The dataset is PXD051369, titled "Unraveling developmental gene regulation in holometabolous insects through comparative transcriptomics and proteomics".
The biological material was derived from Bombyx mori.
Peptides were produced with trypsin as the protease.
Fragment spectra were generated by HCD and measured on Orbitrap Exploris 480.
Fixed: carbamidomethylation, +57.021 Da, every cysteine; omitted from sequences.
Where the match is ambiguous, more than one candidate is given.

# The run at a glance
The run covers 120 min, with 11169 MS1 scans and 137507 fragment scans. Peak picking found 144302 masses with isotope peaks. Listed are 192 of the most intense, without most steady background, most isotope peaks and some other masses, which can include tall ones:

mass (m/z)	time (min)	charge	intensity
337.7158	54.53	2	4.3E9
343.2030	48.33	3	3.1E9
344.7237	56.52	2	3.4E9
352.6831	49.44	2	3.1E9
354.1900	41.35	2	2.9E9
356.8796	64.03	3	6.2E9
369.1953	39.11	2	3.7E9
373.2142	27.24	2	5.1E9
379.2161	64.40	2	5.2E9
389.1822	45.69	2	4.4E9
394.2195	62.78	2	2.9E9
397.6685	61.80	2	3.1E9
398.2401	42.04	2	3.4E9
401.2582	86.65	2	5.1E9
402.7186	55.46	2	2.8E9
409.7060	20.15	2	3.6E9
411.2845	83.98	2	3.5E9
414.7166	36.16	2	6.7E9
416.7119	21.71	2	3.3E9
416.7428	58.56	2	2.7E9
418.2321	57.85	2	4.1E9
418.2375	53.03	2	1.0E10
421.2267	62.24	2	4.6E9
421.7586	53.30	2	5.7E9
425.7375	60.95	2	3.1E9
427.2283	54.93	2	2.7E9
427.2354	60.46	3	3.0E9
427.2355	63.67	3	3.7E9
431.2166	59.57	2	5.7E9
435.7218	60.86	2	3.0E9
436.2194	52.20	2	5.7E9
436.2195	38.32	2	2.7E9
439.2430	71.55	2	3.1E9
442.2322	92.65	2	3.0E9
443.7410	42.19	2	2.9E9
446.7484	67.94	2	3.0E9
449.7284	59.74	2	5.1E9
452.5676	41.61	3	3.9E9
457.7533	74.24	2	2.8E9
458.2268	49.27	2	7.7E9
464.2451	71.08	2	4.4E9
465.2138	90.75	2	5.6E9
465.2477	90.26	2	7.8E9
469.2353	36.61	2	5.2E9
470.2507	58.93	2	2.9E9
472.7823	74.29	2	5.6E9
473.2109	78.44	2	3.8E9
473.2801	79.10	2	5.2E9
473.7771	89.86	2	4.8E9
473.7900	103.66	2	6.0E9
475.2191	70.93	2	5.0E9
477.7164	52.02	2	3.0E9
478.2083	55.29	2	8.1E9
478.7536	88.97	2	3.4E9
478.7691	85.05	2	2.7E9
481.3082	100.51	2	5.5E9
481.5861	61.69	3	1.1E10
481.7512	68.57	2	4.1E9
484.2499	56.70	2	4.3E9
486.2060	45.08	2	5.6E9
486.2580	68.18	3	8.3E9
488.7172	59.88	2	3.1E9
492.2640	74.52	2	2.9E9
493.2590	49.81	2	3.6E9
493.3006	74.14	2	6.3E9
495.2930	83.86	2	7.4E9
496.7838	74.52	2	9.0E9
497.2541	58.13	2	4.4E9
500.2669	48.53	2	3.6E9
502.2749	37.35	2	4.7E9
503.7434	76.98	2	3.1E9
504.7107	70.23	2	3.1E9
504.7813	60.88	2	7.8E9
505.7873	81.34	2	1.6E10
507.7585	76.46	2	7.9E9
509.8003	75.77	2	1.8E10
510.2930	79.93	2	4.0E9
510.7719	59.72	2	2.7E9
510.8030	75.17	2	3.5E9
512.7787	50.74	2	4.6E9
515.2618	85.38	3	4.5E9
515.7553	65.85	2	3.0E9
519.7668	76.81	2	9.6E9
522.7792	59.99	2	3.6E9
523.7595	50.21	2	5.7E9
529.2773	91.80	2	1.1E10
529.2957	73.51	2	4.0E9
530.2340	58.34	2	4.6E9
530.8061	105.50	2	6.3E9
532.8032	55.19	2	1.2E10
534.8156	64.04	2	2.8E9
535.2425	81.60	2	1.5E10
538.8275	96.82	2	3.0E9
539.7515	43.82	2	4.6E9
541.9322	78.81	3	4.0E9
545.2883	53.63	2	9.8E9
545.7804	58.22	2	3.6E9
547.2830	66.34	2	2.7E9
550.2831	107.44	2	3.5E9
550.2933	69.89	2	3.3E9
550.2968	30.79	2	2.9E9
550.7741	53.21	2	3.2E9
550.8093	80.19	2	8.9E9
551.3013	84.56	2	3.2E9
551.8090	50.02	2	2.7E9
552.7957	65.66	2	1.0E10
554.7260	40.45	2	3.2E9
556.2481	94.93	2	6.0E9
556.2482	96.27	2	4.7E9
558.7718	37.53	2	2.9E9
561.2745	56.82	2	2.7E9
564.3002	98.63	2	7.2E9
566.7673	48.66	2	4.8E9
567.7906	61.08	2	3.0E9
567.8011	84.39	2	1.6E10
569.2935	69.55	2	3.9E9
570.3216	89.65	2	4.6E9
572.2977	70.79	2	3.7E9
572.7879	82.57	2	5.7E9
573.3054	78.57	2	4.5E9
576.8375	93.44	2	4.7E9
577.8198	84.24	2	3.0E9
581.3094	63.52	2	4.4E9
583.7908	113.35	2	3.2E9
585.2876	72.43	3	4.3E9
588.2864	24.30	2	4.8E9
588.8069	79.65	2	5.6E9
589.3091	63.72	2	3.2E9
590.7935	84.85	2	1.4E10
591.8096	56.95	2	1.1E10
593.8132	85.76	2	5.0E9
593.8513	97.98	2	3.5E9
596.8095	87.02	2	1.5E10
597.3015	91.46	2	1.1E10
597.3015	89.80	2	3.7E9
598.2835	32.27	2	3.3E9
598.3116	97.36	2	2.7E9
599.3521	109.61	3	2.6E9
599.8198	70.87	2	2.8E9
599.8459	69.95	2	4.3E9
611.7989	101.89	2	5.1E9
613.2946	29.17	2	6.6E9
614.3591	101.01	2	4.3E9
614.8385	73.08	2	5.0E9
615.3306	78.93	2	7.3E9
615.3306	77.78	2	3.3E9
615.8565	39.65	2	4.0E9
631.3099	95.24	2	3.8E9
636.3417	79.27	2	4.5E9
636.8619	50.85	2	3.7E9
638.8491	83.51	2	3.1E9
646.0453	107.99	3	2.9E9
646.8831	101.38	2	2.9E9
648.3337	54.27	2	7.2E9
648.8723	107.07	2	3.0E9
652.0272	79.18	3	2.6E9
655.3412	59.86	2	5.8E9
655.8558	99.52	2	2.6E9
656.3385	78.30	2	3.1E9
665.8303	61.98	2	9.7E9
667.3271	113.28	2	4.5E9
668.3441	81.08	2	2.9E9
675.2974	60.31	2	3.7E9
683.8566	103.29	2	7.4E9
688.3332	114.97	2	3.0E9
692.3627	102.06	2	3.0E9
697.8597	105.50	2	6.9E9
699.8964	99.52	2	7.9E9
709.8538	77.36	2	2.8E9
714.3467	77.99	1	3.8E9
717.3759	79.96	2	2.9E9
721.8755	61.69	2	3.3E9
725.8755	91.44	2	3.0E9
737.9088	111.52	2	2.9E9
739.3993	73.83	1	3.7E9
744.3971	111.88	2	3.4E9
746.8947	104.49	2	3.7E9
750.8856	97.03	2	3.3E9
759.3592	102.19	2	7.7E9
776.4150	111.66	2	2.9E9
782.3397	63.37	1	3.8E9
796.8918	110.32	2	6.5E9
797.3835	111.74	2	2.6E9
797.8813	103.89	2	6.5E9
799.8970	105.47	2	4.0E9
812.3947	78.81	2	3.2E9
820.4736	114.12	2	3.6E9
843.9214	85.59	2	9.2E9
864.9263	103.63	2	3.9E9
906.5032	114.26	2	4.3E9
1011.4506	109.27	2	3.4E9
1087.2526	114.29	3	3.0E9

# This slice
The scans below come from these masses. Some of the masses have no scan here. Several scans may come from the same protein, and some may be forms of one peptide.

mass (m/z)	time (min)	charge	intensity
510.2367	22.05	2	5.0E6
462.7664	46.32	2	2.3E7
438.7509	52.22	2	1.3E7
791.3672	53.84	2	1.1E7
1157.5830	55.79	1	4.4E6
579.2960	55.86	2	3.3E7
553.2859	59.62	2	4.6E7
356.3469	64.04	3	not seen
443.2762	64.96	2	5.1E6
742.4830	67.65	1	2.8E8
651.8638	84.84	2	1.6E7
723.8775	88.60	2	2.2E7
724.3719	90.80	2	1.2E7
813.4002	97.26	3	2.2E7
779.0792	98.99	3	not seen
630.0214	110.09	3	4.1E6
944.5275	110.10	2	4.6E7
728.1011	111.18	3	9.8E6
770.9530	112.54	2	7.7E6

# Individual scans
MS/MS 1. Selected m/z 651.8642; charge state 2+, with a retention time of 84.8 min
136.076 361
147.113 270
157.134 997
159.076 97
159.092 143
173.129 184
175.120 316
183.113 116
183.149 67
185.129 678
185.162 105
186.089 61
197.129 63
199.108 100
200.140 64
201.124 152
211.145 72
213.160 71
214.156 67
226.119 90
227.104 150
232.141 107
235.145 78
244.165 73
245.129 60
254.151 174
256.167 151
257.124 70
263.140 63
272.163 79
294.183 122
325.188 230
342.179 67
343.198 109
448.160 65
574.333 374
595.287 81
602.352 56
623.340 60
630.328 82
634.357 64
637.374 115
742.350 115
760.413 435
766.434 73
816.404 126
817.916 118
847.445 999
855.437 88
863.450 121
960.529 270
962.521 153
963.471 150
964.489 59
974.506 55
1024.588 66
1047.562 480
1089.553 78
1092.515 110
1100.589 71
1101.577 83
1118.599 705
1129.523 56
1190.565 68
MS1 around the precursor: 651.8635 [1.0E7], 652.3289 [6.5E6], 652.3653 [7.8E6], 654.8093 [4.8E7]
Proposed sequence: AIASLSWGQTIR
How sure: confident
Other contenders: n/a
Annotated peaks: 175.120 y1 | 574.333 y5 | 760.413 y6 | 847.445 y7 | 960.529 y8 | 1047.562 y9 | 1118.599 y10 | 185.129 b2 | 256.167 b3 | 343.198 b4 | 1100.589 y10-H2O | 1101.577 y10-NH3 | 325.188 b4-H2O | 157.134 a2 | 159.076 AS internal | 173.129 SL-CO internal | 183.113 SL-H2O internal | 186.089 GQ internal | 201.124 SL internal | 254.151 IAS-H2O internal | 272.163 IAS internal | 159.092 immonium W

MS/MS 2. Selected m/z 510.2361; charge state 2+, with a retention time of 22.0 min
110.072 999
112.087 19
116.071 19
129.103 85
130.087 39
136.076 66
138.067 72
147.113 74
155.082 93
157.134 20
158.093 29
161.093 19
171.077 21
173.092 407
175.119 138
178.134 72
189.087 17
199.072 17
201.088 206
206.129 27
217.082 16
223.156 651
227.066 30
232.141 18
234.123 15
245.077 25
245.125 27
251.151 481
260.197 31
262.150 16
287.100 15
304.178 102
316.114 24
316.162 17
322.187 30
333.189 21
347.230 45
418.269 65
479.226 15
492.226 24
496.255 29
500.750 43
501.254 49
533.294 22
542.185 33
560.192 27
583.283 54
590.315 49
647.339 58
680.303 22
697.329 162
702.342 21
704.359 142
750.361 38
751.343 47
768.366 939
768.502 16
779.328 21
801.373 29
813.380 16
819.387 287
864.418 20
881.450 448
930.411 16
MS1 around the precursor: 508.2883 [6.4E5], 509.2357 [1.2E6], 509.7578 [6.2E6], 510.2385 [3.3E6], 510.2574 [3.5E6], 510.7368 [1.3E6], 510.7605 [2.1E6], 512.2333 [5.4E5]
Proposed sequence: AEDGGGDASIK
How sure: confident
Other contenders: n/a
Annotated peaks: 147.113 y1 | 260.197 y2 | 347.230 y3 | 418.269 y4 | 533.294 y5 | 590.315 y6 | 647.339 y7 | 704.359 y8 | 819.387 y9 | 201.088 b2 | 316.114 b3 | 129.103 y1-H2O | 130.087 y1-NH3 | 801.373 y9-H2O | 930.411 y10-H2O | 173.092 a2 | 287.100 DGGG internal
Probably mixed in: HLANSYASR, charge 2, m/z 509.76; its peaks: 175.119 y1 | 251.151 b2 | 262.150 y2 | 322.187 b3 | 333.189 y3 | 496.255 y4 | 583.283 y5 | 697.329 y6 | 768.366 y7 | 881.450 y8

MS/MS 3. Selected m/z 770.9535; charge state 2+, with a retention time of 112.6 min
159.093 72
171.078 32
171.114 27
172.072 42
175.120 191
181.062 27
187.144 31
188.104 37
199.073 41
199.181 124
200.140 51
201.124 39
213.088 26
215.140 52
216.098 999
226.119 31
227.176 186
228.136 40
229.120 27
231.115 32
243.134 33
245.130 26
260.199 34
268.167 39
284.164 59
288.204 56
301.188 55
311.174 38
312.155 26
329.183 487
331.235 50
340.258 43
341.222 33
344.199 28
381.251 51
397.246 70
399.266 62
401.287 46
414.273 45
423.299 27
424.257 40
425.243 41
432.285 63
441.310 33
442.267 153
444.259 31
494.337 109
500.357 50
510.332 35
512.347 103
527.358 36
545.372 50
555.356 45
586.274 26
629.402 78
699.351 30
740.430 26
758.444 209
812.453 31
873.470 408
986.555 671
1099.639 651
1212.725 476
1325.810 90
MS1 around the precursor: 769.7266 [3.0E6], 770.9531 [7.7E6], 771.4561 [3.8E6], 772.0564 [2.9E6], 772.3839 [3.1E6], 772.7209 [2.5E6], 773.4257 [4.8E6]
Proposed sequence: TNILLLDEEVILR
How sure: confident
Other contenders: n/a
Annotated peaks: 175.120 y1 | 288.204 y2 | 401.287 y3 | 500.357 y4 | 629.402 y5 | 758.444 y6 | 873.470 y7 | 986.555 y8 | 1099.639 y9 | 1212.725 y10 | 1325.810 y11 | 216.098 b2 | 329.183 b3 | 442.267 b4 | 555.356 b5 | 740.430 y6-H2O | 199.073 b2-NH3 | 311.174 b3-H2O | 312.155 b3-NH3 | 424.257 b4-H2O | 425.243 b4-NH3 | 188.104 a2 | 301.188 a3 | 414.273 a4 | 527.358 a5 | 199.181 IL-CO internal | 200.140 NI-CO internal | 201.124 LD-CO internal | 227.176 IL internal | 228.136 NI internal | 229.120 LD internal | 340.258 ILL internal | 341.222 NIL internal

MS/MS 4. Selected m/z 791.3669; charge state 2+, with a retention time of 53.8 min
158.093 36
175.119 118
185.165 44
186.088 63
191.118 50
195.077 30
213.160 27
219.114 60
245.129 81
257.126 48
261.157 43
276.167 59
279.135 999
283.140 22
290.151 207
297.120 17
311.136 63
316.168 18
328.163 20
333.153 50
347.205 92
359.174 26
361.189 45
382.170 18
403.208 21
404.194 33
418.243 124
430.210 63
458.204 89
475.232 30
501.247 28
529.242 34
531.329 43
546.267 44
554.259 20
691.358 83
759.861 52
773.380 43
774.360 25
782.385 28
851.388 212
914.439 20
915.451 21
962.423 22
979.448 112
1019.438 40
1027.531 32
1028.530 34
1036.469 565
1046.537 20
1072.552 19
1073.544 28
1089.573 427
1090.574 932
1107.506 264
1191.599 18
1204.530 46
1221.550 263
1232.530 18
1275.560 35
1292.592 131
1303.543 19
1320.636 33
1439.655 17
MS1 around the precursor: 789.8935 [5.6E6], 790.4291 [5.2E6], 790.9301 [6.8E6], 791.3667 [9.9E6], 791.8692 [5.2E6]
Proposed sequence: AAFANAGQCCIAATR
How sure: confident
Other contenders: n/a
Annotated peaks: 175.119 y1 | 276.167 y2 | 347.205 y3 | 418.243 y4 | 531.329 y5 | 691.358 y6 | 851.388 y7 | 979.448 y8 | 1036.469 y9 | 1107.506 y10 | 554.259 y10^2 | 1221.550 y11 | 1292.592 y12 | 1439.655 y13 | 290.151 b3 | 361.189 b4 | 475.232 b5 | 546.267 b6 | 158.093 y1-NH3 | 962.423 y8-NH3 | 1019.438 y9-NH3 | 1204.530 y11-NH3 | 1275.560 y12-NH3 | 458.204 b5-NH3 | 529.242 b6-NH3 | 186.088 AN internal | 191.118 AF-CO internal | 219.114 AF internal | 257.126 ANA internal | 404.194 AFAN internal

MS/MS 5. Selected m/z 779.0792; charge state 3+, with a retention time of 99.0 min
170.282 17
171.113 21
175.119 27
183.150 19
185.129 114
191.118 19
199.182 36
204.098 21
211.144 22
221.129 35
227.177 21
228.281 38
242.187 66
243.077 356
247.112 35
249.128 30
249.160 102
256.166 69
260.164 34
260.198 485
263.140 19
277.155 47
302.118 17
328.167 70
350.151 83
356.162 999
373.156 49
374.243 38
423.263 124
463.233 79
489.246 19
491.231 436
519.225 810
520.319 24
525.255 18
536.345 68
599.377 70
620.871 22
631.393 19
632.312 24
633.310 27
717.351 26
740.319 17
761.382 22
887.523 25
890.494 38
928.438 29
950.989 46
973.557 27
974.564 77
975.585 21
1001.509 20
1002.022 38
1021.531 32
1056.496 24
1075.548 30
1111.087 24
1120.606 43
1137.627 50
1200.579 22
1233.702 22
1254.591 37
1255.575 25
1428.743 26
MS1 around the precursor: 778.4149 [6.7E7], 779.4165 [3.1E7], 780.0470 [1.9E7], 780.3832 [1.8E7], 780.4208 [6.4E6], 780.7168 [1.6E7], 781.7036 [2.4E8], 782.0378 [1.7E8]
Proposed sequence: IAFTGSTEVGHIVMTSASAVNLK selected as M+2
How sure: fairly confident
Other contenders: n/a
Annotated peaks: 260.198 y2 | 374.243 y3 | 890.494 y9 | 1021.531 y10 | 1120.606 y11 | 1233.702 y12 | 950.989 y19^2 | 1001.509 y20^2 | 185.129 b2 | 242.187 y2-H2O

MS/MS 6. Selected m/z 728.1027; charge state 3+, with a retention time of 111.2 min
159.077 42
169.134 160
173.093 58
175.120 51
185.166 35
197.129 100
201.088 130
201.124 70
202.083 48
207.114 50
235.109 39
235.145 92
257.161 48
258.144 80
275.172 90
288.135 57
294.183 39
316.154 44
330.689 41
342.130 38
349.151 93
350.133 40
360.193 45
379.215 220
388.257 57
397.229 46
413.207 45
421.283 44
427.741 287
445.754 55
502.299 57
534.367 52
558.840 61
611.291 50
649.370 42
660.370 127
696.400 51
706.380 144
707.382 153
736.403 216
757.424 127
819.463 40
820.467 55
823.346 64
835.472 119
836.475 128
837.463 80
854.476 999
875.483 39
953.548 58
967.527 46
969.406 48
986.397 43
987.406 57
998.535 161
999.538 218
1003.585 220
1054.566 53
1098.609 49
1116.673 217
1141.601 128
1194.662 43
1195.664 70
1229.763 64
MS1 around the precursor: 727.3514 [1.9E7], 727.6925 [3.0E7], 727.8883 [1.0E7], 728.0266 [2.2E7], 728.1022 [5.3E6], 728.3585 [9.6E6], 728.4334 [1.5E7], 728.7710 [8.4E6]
Proposed sequence: IKPEDIPPLLLVPPPSLSTR
How sure: confident
Other contenders: n/a
Annotated peaks: 175.120 y1 | 660.370 y6 | 330.689 y6^2 | 757.424 y7 | 379.215 y7^2 | 854.476 y8 | 427.741 y8^2 | 953.548 y9 | 696.400 b6 | 397.229 b7^2 | 445.754 b8^2 | 1003.585 b9 | 502.299 b9^2 | 1116.673 b10 | 558.840 b10^2 | 1229.763 b11 | 836.475 y8-H2O | 169.134 VP-CO internal | 197.129 VP internal | 201.124 SL internal | 294.183 VPP internal | 342.130 PED internal | 421.283 IPPL internal | 534.367 PPLLL internal

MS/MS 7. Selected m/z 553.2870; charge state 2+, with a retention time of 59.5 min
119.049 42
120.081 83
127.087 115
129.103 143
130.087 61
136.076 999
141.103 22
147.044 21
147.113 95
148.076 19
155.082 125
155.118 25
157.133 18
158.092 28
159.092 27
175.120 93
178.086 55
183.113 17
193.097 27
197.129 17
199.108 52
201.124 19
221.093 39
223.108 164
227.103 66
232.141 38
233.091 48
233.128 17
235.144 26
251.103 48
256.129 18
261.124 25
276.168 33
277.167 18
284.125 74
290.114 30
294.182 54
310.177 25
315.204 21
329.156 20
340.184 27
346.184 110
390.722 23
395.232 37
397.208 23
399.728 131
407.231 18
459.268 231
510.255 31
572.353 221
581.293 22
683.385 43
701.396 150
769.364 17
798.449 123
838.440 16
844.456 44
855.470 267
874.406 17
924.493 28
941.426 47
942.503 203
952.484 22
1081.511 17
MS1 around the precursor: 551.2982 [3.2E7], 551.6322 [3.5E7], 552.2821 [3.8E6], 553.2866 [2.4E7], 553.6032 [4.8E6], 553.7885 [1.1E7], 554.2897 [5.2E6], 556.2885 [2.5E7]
Proposed sequence: YSGPELLNGR
How sure: confident
Other contenders: n/a
Annotated peaks: 175.120 y1 | 232.141 y2 | 346.184 y3 | 459.268 y4 | 572.353 y5 | 701.396 y6 | 798.449 y7 | 399.728 y7^2 | 855.470 y8 | 942.503 y9 | 251.103 b2 | 158.092 y1-NH3 | 329.156 y3-NH3 | 683.385 y6-H2O | 390.722 y7-H2O^2 | 838.440 y8-NH3 | 924.493 y9-H2O | 233.091 b2-H2O | 290.114 b3-H2O | 223.108 a2 | 127.087 GP-CO internal | 155.082 GP internal | 199.108 PE-CO internal | 227.103 PE internal | 284.125 GPE internal | 397.208 GPEL internal | 136.076 immonium Y

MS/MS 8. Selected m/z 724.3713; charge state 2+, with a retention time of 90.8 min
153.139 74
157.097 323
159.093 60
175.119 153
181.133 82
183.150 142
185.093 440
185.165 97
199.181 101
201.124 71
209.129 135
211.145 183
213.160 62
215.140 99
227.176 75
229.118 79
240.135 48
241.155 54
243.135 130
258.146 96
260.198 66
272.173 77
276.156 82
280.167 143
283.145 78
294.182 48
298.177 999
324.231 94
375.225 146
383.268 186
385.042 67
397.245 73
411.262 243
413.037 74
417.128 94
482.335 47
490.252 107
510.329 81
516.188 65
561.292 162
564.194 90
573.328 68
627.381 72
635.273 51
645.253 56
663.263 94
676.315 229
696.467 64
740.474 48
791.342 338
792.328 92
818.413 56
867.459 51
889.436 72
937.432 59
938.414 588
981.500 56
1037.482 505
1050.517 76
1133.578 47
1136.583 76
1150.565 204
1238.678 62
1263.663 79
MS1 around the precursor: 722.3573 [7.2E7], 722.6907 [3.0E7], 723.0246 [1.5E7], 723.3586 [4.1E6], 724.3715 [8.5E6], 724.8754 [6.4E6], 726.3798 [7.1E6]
Proposed sequence: SPLVIFN[Deamidated]DADVEK
How sure: confident
Other contenders: n/a
Annotated peaks: 276.156 y2 | 375.225 y3 | 490.252 y4 | 561.292 y5 | 676.315 y6 | 791.342 y7 | 938.414 y8 | 1150.565 y10 | 185.093 b2 | 298.177 b3 | 397.245 b4 | 510.329 b5 | 258.146 y2-H2O | 280.167 b3-H2O | 157.097 a2 | 482.335 a5 | 183.150 PL-CO internal | 185.165 LV-CO internal | 201.124 VE-CO internal | 211.145 PL internal | 213.160 LV internal | 229.118 VE internal | 417.128 N[Deamidated]DAD internal

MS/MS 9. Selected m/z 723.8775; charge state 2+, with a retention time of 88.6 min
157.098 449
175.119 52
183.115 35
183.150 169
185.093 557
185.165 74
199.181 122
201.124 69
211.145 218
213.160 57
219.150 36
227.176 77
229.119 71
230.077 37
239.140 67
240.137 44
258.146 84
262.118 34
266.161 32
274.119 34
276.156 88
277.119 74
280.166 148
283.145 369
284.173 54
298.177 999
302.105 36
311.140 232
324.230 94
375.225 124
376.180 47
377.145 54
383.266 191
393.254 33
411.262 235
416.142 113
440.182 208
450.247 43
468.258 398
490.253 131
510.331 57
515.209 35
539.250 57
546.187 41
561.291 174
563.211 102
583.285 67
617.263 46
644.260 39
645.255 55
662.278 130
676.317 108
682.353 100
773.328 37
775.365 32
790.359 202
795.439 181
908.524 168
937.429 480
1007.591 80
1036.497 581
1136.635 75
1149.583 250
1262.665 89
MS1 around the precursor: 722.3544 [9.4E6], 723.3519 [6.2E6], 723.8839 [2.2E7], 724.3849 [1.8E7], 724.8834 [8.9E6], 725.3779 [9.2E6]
Proposed sequence: SPLIVFNDADVEK
How sure: leaning
Other contenders: n/a
Annotated peaks: 276.156 y2 | 375.225 y3 | 490.253 y4 | 561.291 y5 | 676.317 y6 | 790.359 y7 | 937.429 y8 | 1036.497 y9 | 1149.583 y10 | 1262.665 y11 | 185.093 b2 | 298.177 b3 | 411.262 b4 | 510.331 b5 | 258.146 y2-H2O | 773.328 y7-NH3 | 280.166 b3-H2O | 393.254 b4-H2O | 157.098 a2 | 383.266 a4 | 183.150 PL-CO internal | 185.165 IV-CO internal | 199.181 LI-CO internal | 201.124 VE-CO internal | 211.145 PL internal | 213.160 IV internal | 227.176 LI internal | 229.119 VE internal | 230.077 ND internal | 262.118 FN internal | 324.230 PLI internal | 377.145 FND internal | 416.142 NDAD internal

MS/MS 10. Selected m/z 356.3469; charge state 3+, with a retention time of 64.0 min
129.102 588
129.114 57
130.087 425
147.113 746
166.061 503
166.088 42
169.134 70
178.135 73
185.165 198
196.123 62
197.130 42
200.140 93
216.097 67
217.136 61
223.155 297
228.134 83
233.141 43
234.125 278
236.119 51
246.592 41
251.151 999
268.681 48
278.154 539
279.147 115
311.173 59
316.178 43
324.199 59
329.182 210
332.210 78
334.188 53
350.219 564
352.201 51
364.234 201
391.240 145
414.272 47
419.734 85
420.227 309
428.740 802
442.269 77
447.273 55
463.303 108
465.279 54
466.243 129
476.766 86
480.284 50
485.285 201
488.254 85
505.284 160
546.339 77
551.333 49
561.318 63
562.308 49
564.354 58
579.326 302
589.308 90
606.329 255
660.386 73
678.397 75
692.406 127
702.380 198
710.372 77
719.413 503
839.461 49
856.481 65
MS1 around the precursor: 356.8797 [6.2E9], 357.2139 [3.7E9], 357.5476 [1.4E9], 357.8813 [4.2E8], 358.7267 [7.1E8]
Proposed sequence: no peptide assigned
Some peaks fit a peptide that may have been co-isolated: VIHLTNLMK, charge 3, m/z 356.88; its peaks: 147.113 y1 | 278.154 y2 | 350.219 b3 | 391.240 y3 | 463.303 b4 | 505.284 y4 | 564.354 b5 | 606.329 y5 | 678.397 b6 | 719.413 y6

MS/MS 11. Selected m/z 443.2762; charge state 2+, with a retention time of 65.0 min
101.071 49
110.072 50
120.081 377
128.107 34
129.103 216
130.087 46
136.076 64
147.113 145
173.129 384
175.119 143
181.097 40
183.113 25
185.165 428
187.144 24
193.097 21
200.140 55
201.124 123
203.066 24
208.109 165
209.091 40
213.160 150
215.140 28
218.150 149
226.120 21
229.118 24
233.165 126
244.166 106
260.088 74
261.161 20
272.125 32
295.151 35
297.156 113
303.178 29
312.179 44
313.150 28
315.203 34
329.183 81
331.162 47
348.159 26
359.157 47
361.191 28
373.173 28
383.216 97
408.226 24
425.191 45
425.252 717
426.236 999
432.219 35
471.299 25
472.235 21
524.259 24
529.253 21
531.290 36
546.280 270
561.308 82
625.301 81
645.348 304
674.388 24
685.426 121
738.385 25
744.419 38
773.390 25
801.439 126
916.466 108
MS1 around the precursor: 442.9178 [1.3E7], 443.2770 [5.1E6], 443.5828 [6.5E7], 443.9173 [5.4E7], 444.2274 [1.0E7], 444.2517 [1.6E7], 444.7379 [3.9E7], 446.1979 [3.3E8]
Proposed sequence: TVTINLPK
How sure: fairly confident
Other contenders: n/a
Annotated peaks: 147.113 y1 | 244.166 y2 | 471.299 y4 | 685.426 y6 | 201.124 b2 | 129.103 y1-H2O | 130.087 y1-NH3 | 183.113 b2-H2O | 173.129 a2

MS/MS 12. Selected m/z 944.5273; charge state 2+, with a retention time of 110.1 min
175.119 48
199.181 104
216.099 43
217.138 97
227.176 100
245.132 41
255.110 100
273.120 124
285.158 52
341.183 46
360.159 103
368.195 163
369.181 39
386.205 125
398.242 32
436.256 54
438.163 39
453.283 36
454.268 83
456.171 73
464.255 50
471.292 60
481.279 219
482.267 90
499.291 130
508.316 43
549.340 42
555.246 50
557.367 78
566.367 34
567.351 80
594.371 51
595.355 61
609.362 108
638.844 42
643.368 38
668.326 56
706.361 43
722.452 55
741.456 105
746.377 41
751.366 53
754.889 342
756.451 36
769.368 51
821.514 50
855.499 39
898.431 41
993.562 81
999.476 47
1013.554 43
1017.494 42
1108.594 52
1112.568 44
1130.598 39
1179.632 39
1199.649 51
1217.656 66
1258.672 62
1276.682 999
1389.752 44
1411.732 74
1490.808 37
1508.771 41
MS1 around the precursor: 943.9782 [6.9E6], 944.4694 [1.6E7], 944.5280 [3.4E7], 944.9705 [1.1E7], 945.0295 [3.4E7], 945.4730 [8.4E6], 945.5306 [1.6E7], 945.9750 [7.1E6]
Proposed sequence: ILGNTIPADGDVLTFTLK
How sure: confident
Other contenders: n/a
Annotated peaks: 508.316 y4 | 609.362 y5 | 722.452 y6 | 821.514 y7 | 993.562 y9 | 1108.594 y10 | 1179.632 y11 | 1276.682 y12 | 638.844 y12^2 | 1389.752 y13 | 1490.808 y14 | 227.176 b2 | 398.242 b4 | 499.291 b5 | 1258.672 y12-H2O | 481.279 b5-H2O | 482.267 b5-NH3 | 594.371 b6-H2O | 595.355 b6-NH3 | 199.181 a2 | 471.292 a5 | 216.099 NT internal | 255.110 GNT-H2O internal | 273.120 GNT internal | 285.158 LGN internal | 386.205 LGNT internal | 456.171 PADGD internal | 555.246 PADGDV internal
Probably mixed in: MLDFYSQFNPSPLSIK, charge 2, m/z 943.97; its peaks: 245.132 b2 | 360.159 b3 | 557.367 y5 | 741.456 y7 | 855.499 y8 | 1217.656 y11

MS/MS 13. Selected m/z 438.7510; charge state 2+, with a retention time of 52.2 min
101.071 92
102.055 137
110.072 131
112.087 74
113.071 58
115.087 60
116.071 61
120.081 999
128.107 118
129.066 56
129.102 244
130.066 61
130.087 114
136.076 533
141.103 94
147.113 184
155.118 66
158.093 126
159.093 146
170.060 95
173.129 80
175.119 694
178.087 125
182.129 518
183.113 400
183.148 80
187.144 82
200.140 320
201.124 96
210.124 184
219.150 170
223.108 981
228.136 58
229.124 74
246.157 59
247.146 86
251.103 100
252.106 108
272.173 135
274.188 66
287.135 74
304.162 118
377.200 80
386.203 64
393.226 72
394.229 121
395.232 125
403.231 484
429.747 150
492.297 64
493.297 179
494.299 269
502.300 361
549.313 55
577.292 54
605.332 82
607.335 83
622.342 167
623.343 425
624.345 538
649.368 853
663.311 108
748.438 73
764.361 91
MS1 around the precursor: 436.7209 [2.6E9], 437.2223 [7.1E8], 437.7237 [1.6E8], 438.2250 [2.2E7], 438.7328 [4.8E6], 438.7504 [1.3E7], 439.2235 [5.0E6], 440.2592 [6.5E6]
Proposed sequence: QVFVVER
How sure: confident
Other contenders: n/a
Annotated peaks: 175.119 y1 | 304.162 y2 | 403.231 y3 | 502.300 y4 | 649.368 y5 | 748.438 y6 | 228.136 b2 | 158.093 y1-NH3 | 287.135 y2-NH3 | 386.203 y3-NH3 | 210.124 b2-H2O | 101.071 a1 | 200.140 a2 | 429.747 p-H2O^2 | 102.055 immonium E | 112.087 immonium R-NH3 | 120.081 immonium F

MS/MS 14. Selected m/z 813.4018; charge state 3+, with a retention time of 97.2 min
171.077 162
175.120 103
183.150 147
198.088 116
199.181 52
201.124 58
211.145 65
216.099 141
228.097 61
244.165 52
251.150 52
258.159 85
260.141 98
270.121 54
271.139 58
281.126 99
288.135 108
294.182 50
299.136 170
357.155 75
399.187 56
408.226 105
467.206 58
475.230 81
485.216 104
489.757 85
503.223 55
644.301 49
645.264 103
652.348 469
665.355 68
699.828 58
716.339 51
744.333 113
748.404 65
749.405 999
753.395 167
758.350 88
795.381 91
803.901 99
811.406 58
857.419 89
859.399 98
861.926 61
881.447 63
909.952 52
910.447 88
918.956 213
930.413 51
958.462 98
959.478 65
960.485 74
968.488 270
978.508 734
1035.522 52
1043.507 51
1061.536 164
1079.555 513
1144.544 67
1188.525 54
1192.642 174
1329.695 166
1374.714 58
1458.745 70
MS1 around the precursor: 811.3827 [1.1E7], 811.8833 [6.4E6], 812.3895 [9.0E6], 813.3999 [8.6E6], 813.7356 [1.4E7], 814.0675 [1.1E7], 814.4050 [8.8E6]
Proposed sequence: AGSTWVNTYEHITPQTPFGGFK
How sure: confident
Other contenders: n/a
Annotated peaks: 294.182 y2 | 408.226 y4 | 652.348 y6 | 753.395 y7 | 881.447 y8 | 978.508 y9 | 489.757 y9^2 | 1079.555 y10 | 1192.642 y11 | 1329.695 y12 | 665.355 y12^2 | 1458.745 y13 | 811.406 y14^2 | 861.926 y15^2 | 918.956 y16^2 | 968.488 y17^2 | 1061.536 y18^2 | 216.099 b3 | 503.223 b5 | 716.339 b7 | 909.952 y16-H2O^2 | 910.447 y16-NH3^2 | 959.478 y17-H2O^2 | 198.088 b3-H2O | 299.136 b4-H2O | 485.216 b5-H2O | 475.230 a5 | 251.150 HI internal | 260.141 TW-CO internal | 288.135 TW internal

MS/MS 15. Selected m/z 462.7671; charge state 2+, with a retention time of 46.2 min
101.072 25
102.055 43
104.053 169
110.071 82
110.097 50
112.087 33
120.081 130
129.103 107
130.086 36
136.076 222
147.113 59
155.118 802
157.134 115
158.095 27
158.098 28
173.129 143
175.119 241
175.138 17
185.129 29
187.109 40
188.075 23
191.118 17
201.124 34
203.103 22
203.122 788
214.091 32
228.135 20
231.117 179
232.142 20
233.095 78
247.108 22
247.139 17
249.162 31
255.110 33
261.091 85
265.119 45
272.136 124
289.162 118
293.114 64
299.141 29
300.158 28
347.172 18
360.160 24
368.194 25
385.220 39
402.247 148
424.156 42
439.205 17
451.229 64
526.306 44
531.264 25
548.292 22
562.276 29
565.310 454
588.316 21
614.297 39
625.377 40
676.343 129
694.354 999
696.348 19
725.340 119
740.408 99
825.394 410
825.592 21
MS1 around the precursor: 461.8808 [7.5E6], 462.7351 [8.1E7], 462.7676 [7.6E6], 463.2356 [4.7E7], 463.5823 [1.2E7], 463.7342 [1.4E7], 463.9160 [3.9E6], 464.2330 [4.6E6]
Proposed sequence: AIDVTLHR
How sure: fairly confident
Other contenders: n/a
Annotated peaks: 175.119 y1 | 526.306 y4 | 625.377 y5 | 740.408 y6 | 185.129 b2 | 300.158 b3 | 158.095 y1-NH3 | 157.134 a2 | 110.071 immonium H | 112.087 immonium R-NH3
Probably mixed in: VMEYINR, charge 2, m/z 462.73; its peaks: 231.117 b2 | 289.162 y2 | 360.160 b3 | 402.247 y3 | 565.310 y4 | 694.354 y5 | 825.394 y6

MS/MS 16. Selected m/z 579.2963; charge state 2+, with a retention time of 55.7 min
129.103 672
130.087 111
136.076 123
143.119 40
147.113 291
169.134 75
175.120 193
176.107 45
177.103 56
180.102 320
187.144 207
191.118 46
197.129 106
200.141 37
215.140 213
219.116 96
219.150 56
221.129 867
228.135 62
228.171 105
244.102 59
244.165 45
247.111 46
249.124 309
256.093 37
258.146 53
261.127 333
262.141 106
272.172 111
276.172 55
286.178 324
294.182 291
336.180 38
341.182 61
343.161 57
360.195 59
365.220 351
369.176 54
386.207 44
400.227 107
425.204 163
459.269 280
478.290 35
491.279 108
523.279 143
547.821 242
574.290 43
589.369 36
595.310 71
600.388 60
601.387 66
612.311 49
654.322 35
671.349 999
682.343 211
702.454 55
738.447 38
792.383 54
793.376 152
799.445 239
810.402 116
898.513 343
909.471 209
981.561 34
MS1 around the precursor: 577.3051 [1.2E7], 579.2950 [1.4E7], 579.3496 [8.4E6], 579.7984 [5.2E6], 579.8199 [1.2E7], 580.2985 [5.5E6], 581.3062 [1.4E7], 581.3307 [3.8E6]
Proposed sequence: TFVQSGIYDK
How sure: confident
Other contenders: n/a
Annotated peaks: 147.113 y1 | 262.141 y2 | 425.204 y3 | 595.310 y5 | 682.343 y6 | 810.402 y7 | 909.471 y8 | 249.124 b2 | 129.103 y1-H2O | 130.087 y1-NH3 | 793.376 y7-NH3 | 221.129 a2 | 258.146 SGI internal | 386.207 QSGI internal | 136.076 immonium Y

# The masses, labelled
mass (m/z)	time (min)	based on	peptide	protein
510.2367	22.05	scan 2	AEDGGGDASIK	TraB domain-containing protein (A0A8R2C946)
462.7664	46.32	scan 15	AIDVTLHR	TraB domain-containing protein (A0A8R2C946)
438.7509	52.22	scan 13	QVFVVER	TraB domain-containing protein (A0A8R2C946)
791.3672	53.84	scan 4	AAFANAGQCCIAATR	Aldehyde dehydrogenase domain-containing protein (A0A8R2M0F4)
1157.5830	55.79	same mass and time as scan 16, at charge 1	TFVQSGIYDK	Aldehyde dehydrogenase domain-containing protein (A0A8R2M0F4)
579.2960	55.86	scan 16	TFVQSGIYDK	Aldehyde dehydrogenase domain-containing protein (A0A8R2M0F4)
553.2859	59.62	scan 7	YSGPELLNGR	TIN-ag-RP (A0MA79)
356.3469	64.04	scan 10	unknown	-
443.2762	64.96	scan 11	TVTINLPK	Aldehyde dehydrogenase domain-containing protein (A0A8R2M0F4)
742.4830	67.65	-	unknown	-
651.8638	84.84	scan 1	AIASLSWGQTIR	TraB domain-containing protein (A0A8R2C946)
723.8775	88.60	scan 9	SPLIVFNDADVEK (uncertain)	-
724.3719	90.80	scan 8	SPLVIFN[Deamidated]DADVEK	Aldehyde dehydrogenase domain-containing protein (A0A8R2M0F4)
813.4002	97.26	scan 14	AGSTWVNTYEHITPQTPFGGFK	Aldehyde dehydrogenase domain-containing protein (A0A8R2M0F4)
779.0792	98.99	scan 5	IAFTGSTEVGHIVMTSASAVNLK selected as M+2	Aldehyde dehydrogenase domain-containing protein (A0A8R2M0F4)
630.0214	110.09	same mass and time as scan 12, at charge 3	ILGNTIPADGDVLTFTLK	Aldehyde dehydrogenase domain-containing protein (A0A8R2M0F4)
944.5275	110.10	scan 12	ILGNTIPADGDVLTFTLK	Aldehyde dehydrogenase domain-containing protein (A0A8R2M0F4)
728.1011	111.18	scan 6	IKPEDIPPLLLVPPPSLSTR	TraB domain-containing protein (A0A8R2C946)
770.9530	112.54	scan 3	TNILLLDEEVILR	TraB domain-containing protein (A0A8R2C946)

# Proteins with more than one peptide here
- Scans 1, 2, 3, 6, 13 and 15: 6 peptides of TraB domain-containing protein (A0A8R2C946). These scans cover residues 45-55, 160-172, 240-259, 301-307 and 348-367 of its 395 residues.
- Scans 4, 5, 8, 11, 12, 14 and 16: 7 peptides of Aldehyde dehydrogenase domain-containing protein (A0A8R2M0F4). These scans cover residues 127-144, 229-251, 261-273, 281-305, 435-456 and 477-484 of its 494 residues.